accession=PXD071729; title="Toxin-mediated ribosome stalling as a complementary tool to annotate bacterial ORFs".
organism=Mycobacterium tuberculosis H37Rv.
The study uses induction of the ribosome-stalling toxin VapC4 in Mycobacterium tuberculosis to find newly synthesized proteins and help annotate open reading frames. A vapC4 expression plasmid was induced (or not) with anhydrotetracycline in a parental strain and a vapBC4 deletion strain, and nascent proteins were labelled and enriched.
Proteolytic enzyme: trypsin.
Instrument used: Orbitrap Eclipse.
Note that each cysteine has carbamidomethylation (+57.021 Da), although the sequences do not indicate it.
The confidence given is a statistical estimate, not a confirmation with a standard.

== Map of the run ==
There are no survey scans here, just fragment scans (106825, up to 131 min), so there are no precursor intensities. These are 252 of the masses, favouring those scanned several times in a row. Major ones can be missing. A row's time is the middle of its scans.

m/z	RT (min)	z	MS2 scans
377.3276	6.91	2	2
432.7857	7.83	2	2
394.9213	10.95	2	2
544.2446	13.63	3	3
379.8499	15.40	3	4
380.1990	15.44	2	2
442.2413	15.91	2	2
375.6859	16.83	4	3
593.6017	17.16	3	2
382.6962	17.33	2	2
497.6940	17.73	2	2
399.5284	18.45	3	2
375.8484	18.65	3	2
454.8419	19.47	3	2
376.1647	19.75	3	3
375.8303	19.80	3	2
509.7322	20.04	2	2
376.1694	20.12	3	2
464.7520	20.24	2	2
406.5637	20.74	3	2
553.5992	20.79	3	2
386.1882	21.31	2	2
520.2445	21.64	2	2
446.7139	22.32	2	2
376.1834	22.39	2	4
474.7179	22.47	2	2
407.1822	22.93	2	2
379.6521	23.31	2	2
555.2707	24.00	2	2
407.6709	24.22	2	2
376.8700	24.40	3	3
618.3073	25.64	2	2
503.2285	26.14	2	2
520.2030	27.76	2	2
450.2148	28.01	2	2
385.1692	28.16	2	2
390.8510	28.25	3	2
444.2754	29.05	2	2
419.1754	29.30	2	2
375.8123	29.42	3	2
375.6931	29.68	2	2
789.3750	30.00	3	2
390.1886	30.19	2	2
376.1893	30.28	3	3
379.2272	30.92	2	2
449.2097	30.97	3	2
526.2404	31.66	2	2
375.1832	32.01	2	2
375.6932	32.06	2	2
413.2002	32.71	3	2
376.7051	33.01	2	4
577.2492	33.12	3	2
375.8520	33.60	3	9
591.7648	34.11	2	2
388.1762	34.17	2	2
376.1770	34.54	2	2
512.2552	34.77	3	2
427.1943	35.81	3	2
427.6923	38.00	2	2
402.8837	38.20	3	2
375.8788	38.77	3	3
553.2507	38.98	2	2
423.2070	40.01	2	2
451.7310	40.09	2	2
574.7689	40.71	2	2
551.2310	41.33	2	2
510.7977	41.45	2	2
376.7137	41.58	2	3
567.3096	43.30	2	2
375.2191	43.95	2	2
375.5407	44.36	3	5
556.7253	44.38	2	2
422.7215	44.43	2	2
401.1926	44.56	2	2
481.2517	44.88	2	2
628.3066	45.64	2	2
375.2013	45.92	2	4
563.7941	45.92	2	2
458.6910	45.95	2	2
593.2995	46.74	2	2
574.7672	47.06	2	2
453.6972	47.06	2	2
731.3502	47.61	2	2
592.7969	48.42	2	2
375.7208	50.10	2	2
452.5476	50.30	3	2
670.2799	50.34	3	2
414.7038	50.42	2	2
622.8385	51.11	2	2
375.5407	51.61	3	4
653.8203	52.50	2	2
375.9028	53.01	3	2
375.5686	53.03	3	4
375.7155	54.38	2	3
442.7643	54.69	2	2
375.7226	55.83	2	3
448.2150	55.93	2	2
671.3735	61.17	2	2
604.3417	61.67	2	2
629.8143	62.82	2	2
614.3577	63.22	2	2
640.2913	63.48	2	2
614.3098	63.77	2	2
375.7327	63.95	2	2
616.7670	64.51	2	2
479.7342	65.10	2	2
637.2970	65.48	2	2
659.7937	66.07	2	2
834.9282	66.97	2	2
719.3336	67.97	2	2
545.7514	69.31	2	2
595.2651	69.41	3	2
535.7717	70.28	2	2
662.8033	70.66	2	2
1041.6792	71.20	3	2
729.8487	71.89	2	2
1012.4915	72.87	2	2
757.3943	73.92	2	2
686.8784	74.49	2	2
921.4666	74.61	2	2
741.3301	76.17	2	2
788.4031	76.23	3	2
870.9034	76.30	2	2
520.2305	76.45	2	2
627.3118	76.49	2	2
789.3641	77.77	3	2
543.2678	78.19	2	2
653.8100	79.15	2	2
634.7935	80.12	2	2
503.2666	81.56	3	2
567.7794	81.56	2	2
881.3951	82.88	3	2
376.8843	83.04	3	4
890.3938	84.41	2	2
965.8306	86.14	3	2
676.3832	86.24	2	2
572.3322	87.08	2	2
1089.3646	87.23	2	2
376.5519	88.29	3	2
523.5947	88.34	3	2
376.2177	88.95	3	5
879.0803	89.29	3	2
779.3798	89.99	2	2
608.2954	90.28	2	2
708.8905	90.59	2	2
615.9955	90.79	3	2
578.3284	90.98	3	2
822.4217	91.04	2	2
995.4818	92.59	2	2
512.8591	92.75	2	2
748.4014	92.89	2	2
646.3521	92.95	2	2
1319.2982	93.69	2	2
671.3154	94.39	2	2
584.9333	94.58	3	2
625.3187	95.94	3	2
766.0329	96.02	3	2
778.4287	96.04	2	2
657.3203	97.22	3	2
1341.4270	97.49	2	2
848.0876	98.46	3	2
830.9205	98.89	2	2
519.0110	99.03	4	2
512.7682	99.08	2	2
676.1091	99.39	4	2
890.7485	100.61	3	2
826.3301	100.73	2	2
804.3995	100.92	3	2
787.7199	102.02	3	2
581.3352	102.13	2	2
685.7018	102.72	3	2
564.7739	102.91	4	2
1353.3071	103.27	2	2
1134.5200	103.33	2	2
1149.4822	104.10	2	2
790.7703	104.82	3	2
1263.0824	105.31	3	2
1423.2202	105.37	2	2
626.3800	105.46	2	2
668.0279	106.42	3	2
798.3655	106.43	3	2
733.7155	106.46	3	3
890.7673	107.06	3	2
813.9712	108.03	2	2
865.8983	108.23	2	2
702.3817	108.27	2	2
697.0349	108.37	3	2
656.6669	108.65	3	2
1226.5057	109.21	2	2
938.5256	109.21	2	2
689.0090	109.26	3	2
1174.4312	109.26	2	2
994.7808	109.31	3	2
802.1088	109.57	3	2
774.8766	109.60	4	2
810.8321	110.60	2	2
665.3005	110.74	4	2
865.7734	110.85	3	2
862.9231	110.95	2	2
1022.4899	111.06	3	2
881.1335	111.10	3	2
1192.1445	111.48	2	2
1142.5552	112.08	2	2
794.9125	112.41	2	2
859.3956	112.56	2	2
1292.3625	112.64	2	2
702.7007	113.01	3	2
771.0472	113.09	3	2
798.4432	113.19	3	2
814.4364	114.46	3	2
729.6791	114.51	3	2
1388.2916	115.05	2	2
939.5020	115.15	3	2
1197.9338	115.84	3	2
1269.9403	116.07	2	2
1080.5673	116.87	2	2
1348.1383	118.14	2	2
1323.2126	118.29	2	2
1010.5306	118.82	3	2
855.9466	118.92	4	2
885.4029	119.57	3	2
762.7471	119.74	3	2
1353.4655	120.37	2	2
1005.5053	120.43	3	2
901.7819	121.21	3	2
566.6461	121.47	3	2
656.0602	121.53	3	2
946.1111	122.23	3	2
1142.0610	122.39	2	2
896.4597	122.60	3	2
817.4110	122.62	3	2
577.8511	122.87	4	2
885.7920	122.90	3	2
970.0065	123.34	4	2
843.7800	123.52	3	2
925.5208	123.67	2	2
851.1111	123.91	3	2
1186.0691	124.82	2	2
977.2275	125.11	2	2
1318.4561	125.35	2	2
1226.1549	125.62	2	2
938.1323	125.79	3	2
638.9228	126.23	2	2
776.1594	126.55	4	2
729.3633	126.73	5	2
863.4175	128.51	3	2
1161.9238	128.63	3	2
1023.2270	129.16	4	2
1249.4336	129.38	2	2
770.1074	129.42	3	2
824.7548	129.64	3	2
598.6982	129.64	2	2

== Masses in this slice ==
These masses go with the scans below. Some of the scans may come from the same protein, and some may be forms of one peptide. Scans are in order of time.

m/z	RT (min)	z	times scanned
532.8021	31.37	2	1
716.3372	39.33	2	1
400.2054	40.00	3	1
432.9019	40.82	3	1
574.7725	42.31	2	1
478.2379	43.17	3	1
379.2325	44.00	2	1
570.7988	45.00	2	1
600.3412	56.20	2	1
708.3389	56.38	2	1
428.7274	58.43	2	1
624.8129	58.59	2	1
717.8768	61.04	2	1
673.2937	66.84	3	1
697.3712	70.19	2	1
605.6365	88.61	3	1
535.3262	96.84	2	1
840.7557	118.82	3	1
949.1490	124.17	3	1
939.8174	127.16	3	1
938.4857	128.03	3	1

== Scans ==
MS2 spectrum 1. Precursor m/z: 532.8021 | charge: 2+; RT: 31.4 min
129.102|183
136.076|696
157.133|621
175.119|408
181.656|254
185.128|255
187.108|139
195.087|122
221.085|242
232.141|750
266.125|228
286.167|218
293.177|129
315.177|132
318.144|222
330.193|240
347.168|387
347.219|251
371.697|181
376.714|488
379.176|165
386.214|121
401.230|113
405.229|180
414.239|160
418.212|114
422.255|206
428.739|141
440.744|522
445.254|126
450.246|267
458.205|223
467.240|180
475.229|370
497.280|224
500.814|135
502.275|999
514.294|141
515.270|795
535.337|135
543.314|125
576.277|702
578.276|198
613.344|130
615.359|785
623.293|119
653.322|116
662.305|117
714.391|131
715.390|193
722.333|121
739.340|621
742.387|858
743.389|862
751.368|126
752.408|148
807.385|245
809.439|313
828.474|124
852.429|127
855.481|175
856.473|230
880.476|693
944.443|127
Peaks accounted for: 175.119 is y1, 445.254 is y4, 502.275 is y5, 615.359 is y6, 752.408 is y7, 376.714 is y7^2+, 809.439 is y8, 405.229 is y8^2+, 880.476 is y9, 440.744 is y9^2+, 497.280 is y10^2+, 185.128 is b2, 450.246 is b5, 401.230 is b9-18^2+, 157.133 is a2, 422.255 is a5, 266.125 is int AGH
Suggested sequence: AIAGHIGAQAR [very high]

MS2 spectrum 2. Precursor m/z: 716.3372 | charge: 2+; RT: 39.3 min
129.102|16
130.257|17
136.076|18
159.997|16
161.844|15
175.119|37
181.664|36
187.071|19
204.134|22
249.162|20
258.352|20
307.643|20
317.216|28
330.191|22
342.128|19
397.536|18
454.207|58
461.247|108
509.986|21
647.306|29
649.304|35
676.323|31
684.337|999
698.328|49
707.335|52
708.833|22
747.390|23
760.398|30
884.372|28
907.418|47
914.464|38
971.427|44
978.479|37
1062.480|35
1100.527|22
Peaks accounted for: 175.119 is y1, 461.247 is y4, 647.306 is y6, 760.398 is y7, 907.418 is y8, 978.479 is y9, 454.207 is b4, 971.427 is b9, 914.464 is y9-64, 1100.527 is y11-64, 684.337 is precursor-64^2+, 707.335 is precursor-18^2+
Suggested sequence: (pyro)-QRADAM(ox)LADAQSR [very high]

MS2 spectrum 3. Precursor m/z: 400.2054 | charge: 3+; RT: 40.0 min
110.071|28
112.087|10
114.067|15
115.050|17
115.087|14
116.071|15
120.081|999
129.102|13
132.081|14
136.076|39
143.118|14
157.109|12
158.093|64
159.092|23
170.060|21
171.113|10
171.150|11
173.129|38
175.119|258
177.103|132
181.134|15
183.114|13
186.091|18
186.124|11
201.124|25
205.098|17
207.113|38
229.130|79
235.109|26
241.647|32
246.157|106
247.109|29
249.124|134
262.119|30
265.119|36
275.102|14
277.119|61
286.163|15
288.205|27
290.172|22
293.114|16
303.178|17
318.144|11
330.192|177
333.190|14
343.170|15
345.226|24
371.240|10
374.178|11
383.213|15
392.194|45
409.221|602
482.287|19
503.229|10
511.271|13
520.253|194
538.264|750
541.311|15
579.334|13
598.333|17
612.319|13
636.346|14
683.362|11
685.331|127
Peaks accounted for: 175.119 is y1, 303.178 is y2, 511.271 is y4, 612.319 is y5, 683.362 is y6, 157.109 is y1-18, 158.093 is y1-17, 110.071 is imm(H), 112.087 is imm(R-17), 159.092 is imm(W)
Suggested sequence: WLSEATHAQR [high]
Apparently also in the isolation window: GGFEYAR/2 at m/z 400.19, with 115.050 is b2, 246.157 is y2, 262.119 is b3, 409.221 is y3, 538.264 is y4, 685.331 is y5

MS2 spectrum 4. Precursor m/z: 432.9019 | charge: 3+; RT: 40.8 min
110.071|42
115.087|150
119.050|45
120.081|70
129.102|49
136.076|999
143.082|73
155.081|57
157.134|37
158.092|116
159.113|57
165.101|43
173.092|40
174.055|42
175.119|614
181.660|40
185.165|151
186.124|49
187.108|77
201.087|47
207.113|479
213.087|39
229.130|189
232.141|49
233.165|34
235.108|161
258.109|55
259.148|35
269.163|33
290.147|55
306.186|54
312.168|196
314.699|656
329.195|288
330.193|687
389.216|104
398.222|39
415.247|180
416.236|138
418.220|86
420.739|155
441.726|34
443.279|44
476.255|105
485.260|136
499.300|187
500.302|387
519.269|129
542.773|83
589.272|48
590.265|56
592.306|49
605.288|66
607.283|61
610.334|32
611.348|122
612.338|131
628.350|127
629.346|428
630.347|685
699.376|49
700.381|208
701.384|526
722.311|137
Peaks accounted for: 175.119 is y1, 314.699 is y5^2+, 420.739 is y7^2+, 485.260 is y8^2+, 542.773 is y9^2+, 592.306 is y10^2+, 158.092 is y1-17, 306.186 is y5-17^2+, 476.255 is y8-18^2+, 185.165 is a2
Suggested sequence: IVDEPDPVTRR [very high]

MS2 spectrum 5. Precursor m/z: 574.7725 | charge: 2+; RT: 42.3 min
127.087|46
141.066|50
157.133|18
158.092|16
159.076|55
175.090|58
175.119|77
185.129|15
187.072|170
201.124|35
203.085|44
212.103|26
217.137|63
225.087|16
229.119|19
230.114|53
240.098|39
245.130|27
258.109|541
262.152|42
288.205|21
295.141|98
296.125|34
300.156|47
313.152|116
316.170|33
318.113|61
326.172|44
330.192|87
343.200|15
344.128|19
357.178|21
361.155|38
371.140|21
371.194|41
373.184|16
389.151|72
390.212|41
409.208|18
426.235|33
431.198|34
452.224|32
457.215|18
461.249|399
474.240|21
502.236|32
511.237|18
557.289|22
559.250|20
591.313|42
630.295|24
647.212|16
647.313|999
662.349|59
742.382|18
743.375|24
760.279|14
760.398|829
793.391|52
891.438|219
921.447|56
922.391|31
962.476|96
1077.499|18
Compared with scan 2, the neutral mass is about 283.13 Da lighter. The peaks in common include scan 2's y1, y4, y6 and y7.
Peaks accounted for: 175.119 is y1, 262.152 is y2, 390.212 is y3, 461.249 is y4, 647.313 is y6, 760.398 is y7, 891.438 is y8, 962.476 is y9, 1077.499 is y10, 187.072 is b2, 258.109 is b3, 389.151 is b4, 502.236 is b5, 158.092 is y1-17, 373.184 is y3-17, 559.250 is y5-17, 742.382 is y7-18, 743.375 is y7-17, 240.098 is b3-18, 371.140 is b4-18, 159.076 is a2, 230.114 is a3, 361.155 is a4, 474.240 is a5, 157.133 is int LA-28, 175.090 is int AM-28, 185.129 is int LA, 203.085 is int AM, 217.137 is int ML-28, 245.130 is int ML, 300.156 is int LAD, 316.170 is int AML, 318.113 is int DAM, 371.194 is int LADA, 431.198 is int DAML
Suggested sequence: ADAMLADAQSR [very high]
Apparently also in the isolation window: VEQMASESLR/2 at m/z 575.28, with 229.119 is b2, 288.205 is y2, 357.178 is b3, 591.313 is y5, 662.349 is y6, 793.391 is y7, 921.447 is y8

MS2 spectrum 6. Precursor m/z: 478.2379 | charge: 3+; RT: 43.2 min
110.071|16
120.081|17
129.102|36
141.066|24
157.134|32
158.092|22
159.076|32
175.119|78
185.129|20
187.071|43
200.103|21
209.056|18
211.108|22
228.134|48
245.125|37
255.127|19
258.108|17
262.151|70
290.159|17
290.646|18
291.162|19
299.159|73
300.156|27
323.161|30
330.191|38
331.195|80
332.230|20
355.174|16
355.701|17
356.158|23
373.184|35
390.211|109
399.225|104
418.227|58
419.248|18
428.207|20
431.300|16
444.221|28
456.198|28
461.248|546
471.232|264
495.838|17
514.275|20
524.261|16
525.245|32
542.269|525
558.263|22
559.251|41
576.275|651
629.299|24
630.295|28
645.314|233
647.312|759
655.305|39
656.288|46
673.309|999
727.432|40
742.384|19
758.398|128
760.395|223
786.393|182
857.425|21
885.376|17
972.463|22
Against scan 5, the neutral mass is about 284.16 Da heavier. Shared peaks include that scan's y1, y2, y3, y4, y6 and y7. Moved by the same mass: that scan's b2 to 471.232 (b4 here), b3 to 542.269 (b5 here), b4 to 673.309 (b6 here), b5 to 786.393 (b7 here).
Peaks accounted for: 175.119 is y1, 262.151 is y2, 390.211 is y3, 461.248 is y4, 576.275 is y5, 647.312 is y6, 760.395 is y7, 471.232 is b4, 542.269 is b5, 673.309 is b6, 786.393 is b7, 857.425 is b8, 972.463 is b9, 158.092 is y1-17, 245.125 is y2-17, 373.184 is y3-17, 444.221 is y4-17, 558.263 is y5-18, 559.251 is y5-17, 629.299 is y6-18, 742.384 is y7-18, 524.261 is b5-18, 525.245 is b5-17, 655.305 is b6-18, 656.288 is b6-17, 514.275 is a5, 645.314 is a6, 758.398 is a7, 157.134 is int LA-28, 159.076 is int AD-28, 185.129 is int LA, 187.071 is int AD, 200.103 is int AQ, 258.108 is int ADA, 300.156 is int LAD
Suggested sequence: QRADAMLADAQSR [very high]

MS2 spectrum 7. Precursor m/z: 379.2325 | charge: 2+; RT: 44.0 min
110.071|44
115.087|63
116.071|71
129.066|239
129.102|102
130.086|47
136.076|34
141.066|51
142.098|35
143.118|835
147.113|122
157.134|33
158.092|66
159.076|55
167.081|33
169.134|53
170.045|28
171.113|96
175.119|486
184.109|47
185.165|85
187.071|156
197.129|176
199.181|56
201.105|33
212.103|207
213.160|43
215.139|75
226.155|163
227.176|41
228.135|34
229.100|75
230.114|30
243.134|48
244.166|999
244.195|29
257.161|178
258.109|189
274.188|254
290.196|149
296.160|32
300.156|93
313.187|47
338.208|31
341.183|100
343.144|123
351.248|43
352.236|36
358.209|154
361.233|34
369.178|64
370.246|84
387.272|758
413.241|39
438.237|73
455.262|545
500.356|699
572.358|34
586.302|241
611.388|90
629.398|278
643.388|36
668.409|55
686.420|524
Peaks accounted for: 175.119 is y1, 274.188 is y2, 387.272 is y3, 500.356 is y4, 629.398 is y5, 686.420 is y6, 129.066 is b2, 258.109 is b3, 158.092 is y1-17, 257.161 is y2-17, 370.246 is y3-17, 611.388 is y5-18, 668.409 is y6-18, 230.114 is a3, 159.076 is int GE-28, 185.165 is int LV-28, 187.071 is int GE, 199.181 is int IL-28, 213.160 is int LV, 215.139 is int EI-28, 227.176 is int IL, 243.134 is int EI, 300.156 is int GEI, 413.241 is int GEIL
Suggested sequence: AGEILVR [very high]

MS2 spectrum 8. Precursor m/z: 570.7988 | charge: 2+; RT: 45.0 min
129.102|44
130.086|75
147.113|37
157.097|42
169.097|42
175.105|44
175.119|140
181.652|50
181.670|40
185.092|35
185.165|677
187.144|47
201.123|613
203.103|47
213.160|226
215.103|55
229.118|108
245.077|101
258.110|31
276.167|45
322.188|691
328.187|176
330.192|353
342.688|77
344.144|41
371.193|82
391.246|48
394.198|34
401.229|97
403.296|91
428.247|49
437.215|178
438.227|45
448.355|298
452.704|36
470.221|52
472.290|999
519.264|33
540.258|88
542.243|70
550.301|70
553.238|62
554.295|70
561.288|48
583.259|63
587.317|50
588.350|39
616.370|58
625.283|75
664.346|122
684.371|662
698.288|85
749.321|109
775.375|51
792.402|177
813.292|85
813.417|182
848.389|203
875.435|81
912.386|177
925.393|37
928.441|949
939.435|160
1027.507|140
Peaks accounted for: 175.119 is y1, 276.167 is y2, 472.290 is y4, 587.317 is y5, 684.371 is y6, 342.688 is y6^2+, 813.417 is y7, 928.441 is y8, 1027.507 is y9, 213.160 is b2, 328.187 is b3, 185.165 is a2, 201.123 is int VT, 215.103 is int VD, 245.077 is int DE, 344.144 is int VDE
Suggested sequence: IVDEPDPVTR [very high]

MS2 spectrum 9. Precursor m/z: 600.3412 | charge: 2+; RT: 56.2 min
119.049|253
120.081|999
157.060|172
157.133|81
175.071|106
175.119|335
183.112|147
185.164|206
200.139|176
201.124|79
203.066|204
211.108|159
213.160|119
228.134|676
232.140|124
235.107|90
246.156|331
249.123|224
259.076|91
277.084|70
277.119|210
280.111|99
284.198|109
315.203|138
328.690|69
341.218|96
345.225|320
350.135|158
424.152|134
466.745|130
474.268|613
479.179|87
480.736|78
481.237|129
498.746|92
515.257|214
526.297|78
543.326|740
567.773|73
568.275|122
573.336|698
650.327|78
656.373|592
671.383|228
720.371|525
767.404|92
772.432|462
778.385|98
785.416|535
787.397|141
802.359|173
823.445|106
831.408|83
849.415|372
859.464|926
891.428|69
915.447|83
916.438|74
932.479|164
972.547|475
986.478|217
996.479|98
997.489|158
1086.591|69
Peaks accounted for: 175.119 is y1, 246.156 is y2, 345.225 is y3, 543.326 is y5, 671.383 is y6, 772.432 is y7, 859.464 is y8, 972.547 is y9, 1086.591 is y10, 228.134 is b2, 341.218 is b3, 526.297 is y5-17, 211.108 is b2-17, 200.139 is a2
Suggested sequence: LNLSTQPTVAR [very high]
Apparently also in the isolation window: SDFEM(ox)VEVAR/2 at m/z 599.77, with 203.066 is b2, 350.135 is b3, 474.268 is y4, 479.179 is b4, 573.336 is y5, 720.371 is y6, 849.415 is y7, 996.479 is y8

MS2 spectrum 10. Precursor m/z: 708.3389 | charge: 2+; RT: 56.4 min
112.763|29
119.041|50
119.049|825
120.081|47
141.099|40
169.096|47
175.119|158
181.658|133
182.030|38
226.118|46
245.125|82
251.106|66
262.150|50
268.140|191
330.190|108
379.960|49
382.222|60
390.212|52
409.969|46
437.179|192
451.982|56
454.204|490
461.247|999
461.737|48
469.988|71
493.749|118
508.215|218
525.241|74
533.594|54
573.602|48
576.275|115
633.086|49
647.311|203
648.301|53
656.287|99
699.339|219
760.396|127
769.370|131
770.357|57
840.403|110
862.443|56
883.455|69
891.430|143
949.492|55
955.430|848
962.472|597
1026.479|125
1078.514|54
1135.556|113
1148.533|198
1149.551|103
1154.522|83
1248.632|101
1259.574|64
Against scan 2, this peptide measures about 16.00 Da lighter. Shared peaks include scan 2's b4, y1, y4, y6 and y7. Moved by the same mass: scan 2's b9 to 955.430, y8 to 891.430, y9 to 962.472.
Peaks accounted for: 175.119 is y1, 262.150 is y2, 390.212 is y3, 461.247 is y4, 576.275 is y5, 647.311 is y6, 760.396 is y7, 891.430 is y8, 962.472 is y9, 1148.533 is y11, 268.140 is b2, 454.204 is b4, 525.241 is b5, 656.287 is b6, 769.370 is b7, 840.403 is b8, 955.430 is b9, 1154.522 is b11, 245.125 is y2-17, 437.179 is b4-17, 508.215 is b5-17, 699.339 is precursor-18^2+
Suggested sequence: (pyro)-QRADAMLADAQSR [very high]

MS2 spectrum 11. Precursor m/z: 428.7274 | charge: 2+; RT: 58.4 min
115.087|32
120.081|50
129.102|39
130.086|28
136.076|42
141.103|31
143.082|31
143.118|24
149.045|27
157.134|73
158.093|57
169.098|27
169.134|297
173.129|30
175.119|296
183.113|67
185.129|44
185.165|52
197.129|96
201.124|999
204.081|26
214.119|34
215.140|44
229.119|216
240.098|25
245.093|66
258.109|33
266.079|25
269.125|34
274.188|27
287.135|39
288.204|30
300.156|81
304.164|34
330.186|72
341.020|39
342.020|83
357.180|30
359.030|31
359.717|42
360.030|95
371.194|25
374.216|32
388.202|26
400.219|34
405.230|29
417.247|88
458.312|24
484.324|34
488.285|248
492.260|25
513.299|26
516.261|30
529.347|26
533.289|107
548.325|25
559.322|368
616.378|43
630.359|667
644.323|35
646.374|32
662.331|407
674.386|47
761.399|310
Peaks accounted for: -
Suggested sequence: no reliable match

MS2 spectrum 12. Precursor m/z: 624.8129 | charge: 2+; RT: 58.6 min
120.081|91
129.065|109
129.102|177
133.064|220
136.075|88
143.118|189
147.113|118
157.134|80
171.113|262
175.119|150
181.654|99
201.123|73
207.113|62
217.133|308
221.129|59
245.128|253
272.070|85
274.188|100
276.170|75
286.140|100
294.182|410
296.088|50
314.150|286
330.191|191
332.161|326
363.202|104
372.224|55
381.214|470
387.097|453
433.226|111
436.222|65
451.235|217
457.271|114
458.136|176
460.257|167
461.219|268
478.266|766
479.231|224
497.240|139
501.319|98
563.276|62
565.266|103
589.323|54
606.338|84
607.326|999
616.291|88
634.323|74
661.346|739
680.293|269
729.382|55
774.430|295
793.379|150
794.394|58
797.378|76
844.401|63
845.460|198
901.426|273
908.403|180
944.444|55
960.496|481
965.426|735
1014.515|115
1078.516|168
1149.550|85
Peaks accounted for: 147.113 is y1, 436.222 is y4, 565.266 is y5, 680.293 is y6, 793.379 is y7, 908.403 is y8, 965.426 is y9, 1078.516 is y10, 1149.550 is y11, 171.113 is b2, 129.102 is y1-18, 201.123 is y2-17, 372.224 is y4-64, 729.382 is y7-64, 844.401 is y8-64, 901.426 is y9-64, 1014.515 is y10-64, 143.118 is a2, 616.291 is precursor-17^2+
Suggested sequence: VAIGDIDEAM(ox)AK [very high]

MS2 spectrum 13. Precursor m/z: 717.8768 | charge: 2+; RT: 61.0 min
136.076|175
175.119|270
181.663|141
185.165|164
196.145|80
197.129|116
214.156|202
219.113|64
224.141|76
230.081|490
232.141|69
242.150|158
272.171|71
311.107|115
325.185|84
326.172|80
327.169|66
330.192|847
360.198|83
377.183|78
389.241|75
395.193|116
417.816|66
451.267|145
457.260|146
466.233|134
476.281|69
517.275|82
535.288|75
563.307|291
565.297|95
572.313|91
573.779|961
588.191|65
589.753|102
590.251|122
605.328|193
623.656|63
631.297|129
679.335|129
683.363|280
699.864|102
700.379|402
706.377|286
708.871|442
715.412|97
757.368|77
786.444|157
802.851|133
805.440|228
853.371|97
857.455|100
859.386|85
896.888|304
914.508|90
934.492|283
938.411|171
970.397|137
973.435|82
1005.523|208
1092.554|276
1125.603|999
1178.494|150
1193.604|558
Peaks accounted for: 175.119 is y1, 476.281 is y4, 605.328 is y5, 706.377 is y6, 805.440 is y7, 934.492 is y8, 1005.523 is y9, 1092.554 is y10, 1193.604 is y11, 242.150 is b2, 224.141 is b2-18, 325.185 is b3-18, 326.172 is b3-17, 214.156 is a2, 708.871 is precursor-18^2+
Suggested sequence: QLTSAEVTESTLR [very high]
Apparently also in the isolation window: YM(ox)PNGAAAAVGLER/2 at m/z 718.35, with 311.107 is b2, 715.412 is y7, 786.444 is y8, 914.508 is y10, 1125.603 is y12

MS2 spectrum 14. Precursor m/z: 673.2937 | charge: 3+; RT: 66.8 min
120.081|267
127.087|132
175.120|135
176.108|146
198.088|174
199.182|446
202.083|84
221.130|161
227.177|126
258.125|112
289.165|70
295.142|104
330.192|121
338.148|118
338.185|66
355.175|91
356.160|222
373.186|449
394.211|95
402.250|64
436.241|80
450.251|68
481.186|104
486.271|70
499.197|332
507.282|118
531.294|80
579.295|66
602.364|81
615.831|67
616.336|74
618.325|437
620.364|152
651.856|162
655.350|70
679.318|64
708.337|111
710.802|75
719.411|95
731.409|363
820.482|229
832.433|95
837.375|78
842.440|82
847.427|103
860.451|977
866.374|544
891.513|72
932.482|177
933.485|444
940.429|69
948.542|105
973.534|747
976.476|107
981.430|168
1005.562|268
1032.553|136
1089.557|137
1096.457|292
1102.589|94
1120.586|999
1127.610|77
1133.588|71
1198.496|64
Peaks accounted for: 175.120 is y1, 289.165 is y2, 679.318 is y5, 940.429 is y8, 710.802 is y13^2+, 866.374 is y16^2+, 198.088 is b3-18, 120.081 is imm(F)
Suggested sequence: GSAAPVDSNADAGGFDQFNR with a sodium ion in place of a proton (+21.982 Da) (unlocalised) [low]

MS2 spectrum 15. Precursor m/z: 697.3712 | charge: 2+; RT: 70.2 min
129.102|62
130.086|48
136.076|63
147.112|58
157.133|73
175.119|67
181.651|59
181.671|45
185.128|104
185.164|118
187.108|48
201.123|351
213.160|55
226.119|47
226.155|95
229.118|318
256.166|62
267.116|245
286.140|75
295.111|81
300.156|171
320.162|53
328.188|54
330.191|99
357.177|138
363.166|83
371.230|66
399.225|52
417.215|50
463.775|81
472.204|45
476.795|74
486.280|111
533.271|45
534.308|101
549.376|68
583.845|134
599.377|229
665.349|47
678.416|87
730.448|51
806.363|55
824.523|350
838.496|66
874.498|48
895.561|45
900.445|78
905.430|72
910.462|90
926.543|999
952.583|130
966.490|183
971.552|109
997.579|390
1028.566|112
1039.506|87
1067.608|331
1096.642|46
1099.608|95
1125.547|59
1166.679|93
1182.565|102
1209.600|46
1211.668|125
Peaks accounted for: 175.119 is y1, 910.462 is y7, 1039.506 is y8, 1209.600 is y10, 185.128 is b2, 256.166 is b3, 157.133 is a2, 136.076 is imm(Y)
Suggested sequence: LAAVEYQTLTER [high]
Apparently also in the isolation window: DLVDGAPKPLLEK/2 at m/z 697.90, with 147.112 is y1, 229.118 is b2, 328.188 is b3, 599.377 is y5, 824.523 is y7, 895.561 is y8, 952.583 is y9, 1067.608 is y10, 1166.679 is y11

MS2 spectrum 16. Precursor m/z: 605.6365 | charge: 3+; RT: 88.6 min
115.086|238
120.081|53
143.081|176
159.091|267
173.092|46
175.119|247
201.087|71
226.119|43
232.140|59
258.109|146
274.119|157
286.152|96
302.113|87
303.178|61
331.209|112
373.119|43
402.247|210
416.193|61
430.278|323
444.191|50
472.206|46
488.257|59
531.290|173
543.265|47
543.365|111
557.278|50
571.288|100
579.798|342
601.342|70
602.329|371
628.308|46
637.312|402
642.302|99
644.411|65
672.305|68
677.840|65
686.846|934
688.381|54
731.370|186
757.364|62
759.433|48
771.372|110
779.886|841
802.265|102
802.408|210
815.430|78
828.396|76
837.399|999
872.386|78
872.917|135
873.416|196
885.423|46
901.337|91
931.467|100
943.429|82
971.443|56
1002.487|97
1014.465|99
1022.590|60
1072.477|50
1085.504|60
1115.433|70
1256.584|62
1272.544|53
Peaks accounted for: 175.119 is y1, 232.140 is y2, 331.209 is y3, 430.278 is y4, 543.365 is y5, 644.411 is y6, 759.433 is y7, 642.302 is b6, 1272.544 is b12
Suggested sequence: LPCDVGLEGDDTIVVGR [high]
Apparently also in the isolation window: AADWVDRAEAEAEVQR/3 at m/z 605.96, with 143.081 is b2, 258.109 is b3, 303.178 is y2, 402.247 is y3, 444.191 is b4, 531.290 is y4, 602.329 is y5, 731.370 is y6, 802.408 is y7, 885.423 is b8, 1002.487 is y9, 1014.465 is b9, 1085.504 is b10

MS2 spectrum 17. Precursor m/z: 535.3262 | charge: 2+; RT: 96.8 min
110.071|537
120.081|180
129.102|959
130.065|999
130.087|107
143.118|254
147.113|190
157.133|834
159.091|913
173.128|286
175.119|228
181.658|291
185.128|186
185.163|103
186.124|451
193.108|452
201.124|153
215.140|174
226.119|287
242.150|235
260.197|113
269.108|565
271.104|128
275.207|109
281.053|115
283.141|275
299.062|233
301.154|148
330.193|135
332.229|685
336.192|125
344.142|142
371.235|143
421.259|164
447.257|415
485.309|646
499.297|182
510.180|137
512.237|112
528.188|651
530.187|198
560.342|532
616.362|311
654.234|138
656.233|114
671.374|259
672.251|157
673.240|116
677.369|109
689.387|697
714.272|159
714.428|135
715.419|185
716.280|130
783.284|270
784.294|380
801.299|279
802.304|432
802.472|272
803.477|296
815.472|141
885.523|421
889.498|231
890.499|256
Peaks accounted for: 147.113 is y1, 260.197 is y2, 485.309 is y4, 715.419 is y6, 885.523 is y8, 185.128 is b2, 242.150 is b3, 129.102 is y1-18, 130.087 is y1-17, 157.133 is a2
Suggested sequence: AIGLVMPQLK [very high]
Apparently also in the isolation window: HMGSDWSIEIDGKK/3 at m/z 534.92, with 269.108 is b2, 275.207 is y2, 332.229 is y3, 447.257 is y4, 528.188 is b5, 560.342 is y5, 689.387 is y6, 714.272 is b6, 801.299 is b7, 802.472 is y7, 889.498 is y8

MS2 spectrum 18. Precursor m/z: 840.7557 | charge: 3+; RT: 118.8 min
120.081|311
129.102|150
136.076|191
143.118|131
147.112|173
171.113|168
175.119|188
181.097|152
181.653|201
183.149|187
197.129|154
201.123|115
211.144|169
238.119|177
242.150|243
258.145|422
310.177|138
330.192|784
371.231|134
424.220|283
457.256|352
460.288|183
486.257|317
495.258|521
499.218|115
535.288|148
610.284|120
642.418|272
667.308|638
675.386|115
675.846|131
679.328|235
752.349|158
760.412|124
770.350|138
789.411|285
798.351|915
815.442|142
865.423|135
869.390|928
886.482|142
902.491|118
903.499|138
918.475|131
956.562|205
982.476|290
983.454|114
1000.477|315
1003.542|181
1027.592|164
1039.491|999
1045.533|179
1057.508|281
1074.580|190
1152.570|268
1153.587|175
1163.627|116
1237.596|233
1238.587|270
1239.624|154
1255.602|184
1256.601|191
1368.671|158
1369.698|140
Peaks accounted for: -
Suggested sequence: unknown

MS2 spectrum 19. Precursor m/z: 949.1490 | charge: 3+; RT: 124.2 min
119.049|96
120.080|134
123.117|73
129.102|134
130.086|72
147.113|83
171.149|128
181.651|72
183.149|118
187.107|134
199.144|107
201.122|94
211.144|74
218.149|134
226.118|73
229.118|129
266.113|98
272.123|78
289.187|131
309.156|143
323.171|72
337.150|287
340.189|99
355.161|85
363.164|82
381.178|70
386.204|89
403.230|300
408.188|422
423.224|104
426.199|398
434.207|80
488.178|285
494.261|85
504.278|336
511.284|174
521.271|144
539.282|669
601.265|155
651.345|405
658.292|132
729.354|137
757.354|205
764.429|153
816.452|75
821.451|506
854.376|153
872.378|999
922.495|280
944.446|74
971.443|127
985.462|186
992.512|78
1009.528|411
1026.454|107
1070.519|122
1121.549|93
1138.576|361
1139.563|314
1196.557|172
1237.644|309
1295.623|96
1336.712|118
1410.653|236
Peaks accounted for: 147.113 is y1, 218.149 is y2, 289.187 is y3, 403.230 is y4, 504.278 is y5, 651.345 is y6, 764.429 is y7, 821.451 is y8, 922.495 is y9, 1009.528 is y10, 1138.576 is y11, 1237.644 is y12, 1336.712 is y13, 355.161 is b4, 426.199 is b5, 539.282 is b6, 1026.454 is b10, 1196.557 is b12, 1295.623 is b13, 1410.653 is b14, 129.102 is y1-18, 130.086 is y1-17, 201.122 is y2-17, 386.204 is y4-17, 992.512 is y10-17, 1121.549 is y11-17, 266.113 is b3-18, 337.150 is b4-18, 408.188 is b5-18, 521.271 is b6-18, 511.284 is a6, 171.149 is int VV-28, 183.149 is int LP-28, 199.144 is int VV, 211.144 is int LP, 226.118 is int GPA, 229.118 is int DL, 272.123 is int GVD, 363.164 is int FTN, 434.207 is int FTNA, 488.178 is int PW(diox)GD, 601.265 is int PW(diox)GDL, 120.080 is imm(F)
Suggested sequence: EGPAALPW(diox)GDLGVDVVVESTGLFTNAAK [high]

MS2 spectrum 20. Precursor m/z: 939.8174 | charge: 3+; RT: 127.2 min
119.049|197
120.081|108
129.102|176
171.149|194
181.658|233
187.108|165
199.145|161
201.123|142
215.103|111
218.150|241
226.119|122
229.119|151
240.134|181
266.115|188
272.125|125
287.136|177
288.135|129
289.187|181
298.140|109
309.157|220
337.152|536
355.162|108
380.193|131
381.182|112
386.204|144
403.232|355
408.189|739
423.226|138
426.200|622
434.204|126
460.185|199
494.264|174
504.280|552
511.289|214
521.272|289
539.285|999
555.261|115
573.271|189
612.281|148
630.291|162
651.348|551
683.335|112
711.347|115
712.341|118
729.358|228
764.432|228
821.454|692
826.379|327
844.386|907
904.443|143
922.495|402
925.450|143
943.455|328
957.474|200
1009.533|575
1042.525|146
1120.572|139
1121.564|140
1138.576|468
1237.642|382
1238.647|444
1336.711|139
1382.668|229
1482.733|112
Relative to scan 19, the neutral mass is about 27.99 Da lighter. Shared peaks include scan 19's y6, y7, y8, y9, y10, y11, y12 and y13. Moved by the same mass: that scan's b14 to 1382.668.
Peaks accounted for: 218.150 is y2, 289.187 is y3, 403.232 is y4, 504.280 is y5, 651.348 is y6, 764.432 is y7, 821.454 is y8, 922.495 is y9, 1009.533 is y10, 1138.576 is y11, 1237.642 is y12, 1336.711 is y13, 355.162 is b4, 426.200 is b5, 539.285 is b6, 1382.668 is b14, 129.102 is y1-18, 201.123 is y2-17, 386.204 is y4-17, 1120.572 is y11-18, 266.115 is b3-18, 337.152 is b4-18, 408.189 is b5-18, 521.272 is b6-18, 511.289 is a6, 171.149 is int VV-28, 187.108 is int VD-28, 199.145 is int VV, 215.103 is int VD, 226.119 is int GPA, 229.119 is int DL, 240.134 is int PAA, 272.125 is int GVD, 287.136 is int TNA, 288.135 is int PW(kyn), 434.204 is int FTNA, 460.185 is int PW(kyn)GD, 573.271 is int PW(kyn)GDL, 630.291 is int PW(kyn)GDLG, 120.081 is imm(F), 1238.647 is y12 13C
Suggested sequence: EGPAALPW(kyn)GDLGVDVVVESTGLFTNAAK [moderate] or EGPAALW(kyn)PGDLGVDVVVESTGLFTNAAK [very low]
The peaks leave doubt about the order of one residue pair.

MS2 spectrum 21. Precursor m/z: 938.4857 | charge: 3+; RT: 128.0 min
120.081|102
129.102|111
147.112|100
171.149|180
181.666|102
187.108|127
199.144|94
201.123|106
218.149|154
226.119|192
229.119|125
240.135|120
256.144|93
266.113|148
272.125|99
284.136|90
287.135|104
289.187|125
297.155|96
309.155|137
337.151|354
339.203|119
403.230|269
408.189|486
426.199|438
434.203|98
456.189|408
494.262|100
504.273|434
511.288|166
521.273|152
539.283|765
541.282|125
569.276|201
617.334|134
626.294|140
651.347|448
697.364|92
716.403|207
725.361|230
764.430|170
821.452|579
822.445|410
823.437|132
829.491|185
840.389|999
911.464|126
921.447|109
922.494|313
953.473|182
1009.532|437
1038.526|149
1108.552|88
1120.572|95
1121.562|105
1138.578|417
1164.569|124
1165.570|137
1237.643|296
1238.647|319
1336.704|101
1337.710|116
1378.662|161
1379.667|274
Against scan 19, the neutral mass is about 31.99 Da lighter. Shared peaks include scan 19's y6, y7, y8, y9, y10, y11, y12 and y13. Shifted by that mass: that scan's b12 to 1164.569, b14 to 1378.662.
Peaks accounted for: 147.112 is y1, 218.149 is y2, 289.187 is y3, 403.230 is y4, 504.273 is y5, 651.347 is y6, 764.430 is y7, 821.452 is y8, 922.494 is y9, 1009.532 is y10, 1138.578 is y11, 1237.643 is y12, 1336.704 is y13, 426.199 is b5, 539.283 is b6, 1164.569 is b12, 1378.662 is b14, 129.102 is y1-18, 201.123 is y2-17, 1120.572 is y11-18, 266.113 is b3-18, 337.151 is b4-18, 408.189 is b5-18, 521.273 is b6-18, 511.288 is a6, 171.149 is int VV-28, 199.144 is int VV, 226.119 is int GPA, 229.119 is int DL, 240.135 is int PAA, 272.125 is int GVD, 287.135 is int TNA, 297.155 is int GPAA, 434.203 is int FTNA, 456.189 is int PWGD, 569.276 is int PWGDL, 626.294 is int PWGDLG, 120.081 is imm(F), 1165.570 is b12 13C, 1238.647 is y12 13C, 1337.710 is y13 13C
Suggested sequence: EGPAALPWGDLGVDVVVESTGLFTNAAK [very high]

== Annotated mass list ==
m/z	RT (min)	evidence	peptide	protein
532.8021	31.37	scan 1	AIAGHIGAQAR	Probable conserved transmembrane protein (I6X7Z3)
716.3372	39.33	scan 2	(pyro)-QRADAM(ox)LADAQSR	wag31
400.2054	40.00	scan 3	WLSEATHAQR	Possible conserved transmembrane protein (I6Y3V3)
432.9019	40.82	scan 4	IVDEPDPVTRR	Probable short-chain type dehydrogenase (P95150)
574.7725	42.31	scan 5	ADAMLADAQSR	wag31
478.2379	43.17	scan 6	QRADAMLADAQSR	wag31
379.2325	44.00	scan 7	AGEILVR	rpmA
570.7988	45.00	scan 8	IVDEPDPVTR	Probable short-chain type dehydrogenase (P95150)
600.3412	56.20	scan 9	LNLSTQPTVAR	Possible conserved transmembrane protein (I6Y3V3)
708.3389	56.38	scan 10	(pyro)-QRADAMLADAQSR	wag31
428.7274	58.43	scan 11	unassigned	-
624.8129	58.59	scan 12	VAIGDIDEAM(ox)AK	Probable short-chain type dehydrogenase (P95150)
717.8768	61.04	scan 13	QLTSAEVTESTLR	amiD
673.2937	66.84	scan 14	GSAAPVDSNADAGGFDQFNR + a sodium ion in place of a proton (+21.982 Da) (site open) (only a guess)	wag31, if the peptide is right
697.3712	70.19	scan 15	LAAVEYQTLTER	amiD
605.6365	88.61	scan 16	LPCDVGLEGDDTIVVGR	gap
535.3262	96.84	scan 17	AIGLVMPQLK	gap
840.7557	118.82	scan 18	unassigned	-
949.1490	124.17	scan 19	EGPAALPW(diox)GDLGVDVVVESTGLFTNAAK	gap
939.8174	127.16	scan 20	EGPAALPW(kyn)GDLGVDVVVESTGLFTNAAK (uncertain)	gap, if the peptide is right
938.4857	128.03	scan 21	EGPAALPWGDLGVDVVVESTGLFTNAAK	gap

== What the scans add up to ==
- Scans 2, 5, 6 and 10: 2 peptides of Cell wall synthesis protein Wag31 (wag31, P9WMU1). These scans cover residues 156-168 of its 260 residues. Scan 14 may belong here too.
- Scans 3 and 9: 2 peptides of Possible conserved transmembrane protein (Rv0473, I6Y3V3). These scans cover residues 16-26 and 165-174 of its 456 residues.
- Scans 4, 8 and 12: 3 peptides of Probable short-chain type dehydrogenase (Rv1865c, P95150). These scans cover residues 44-55 and 106-116 of its 286 residues.
- Scans 13 and 15: 2 peptides of Putative amidase AmiD (amiD, P9WQ93). These scans cover residues 33-45 and 356-367 of its 475 residues.
- Scans 16, 17, 19 and 21: 3 peptides of Glyceraldehyde-3-phosphate dehydrogenase (gap, P9WN83). These scans cover residues 59-75, 85-112 and 221-230 of its 339 residues. Scan 20 may belong here too.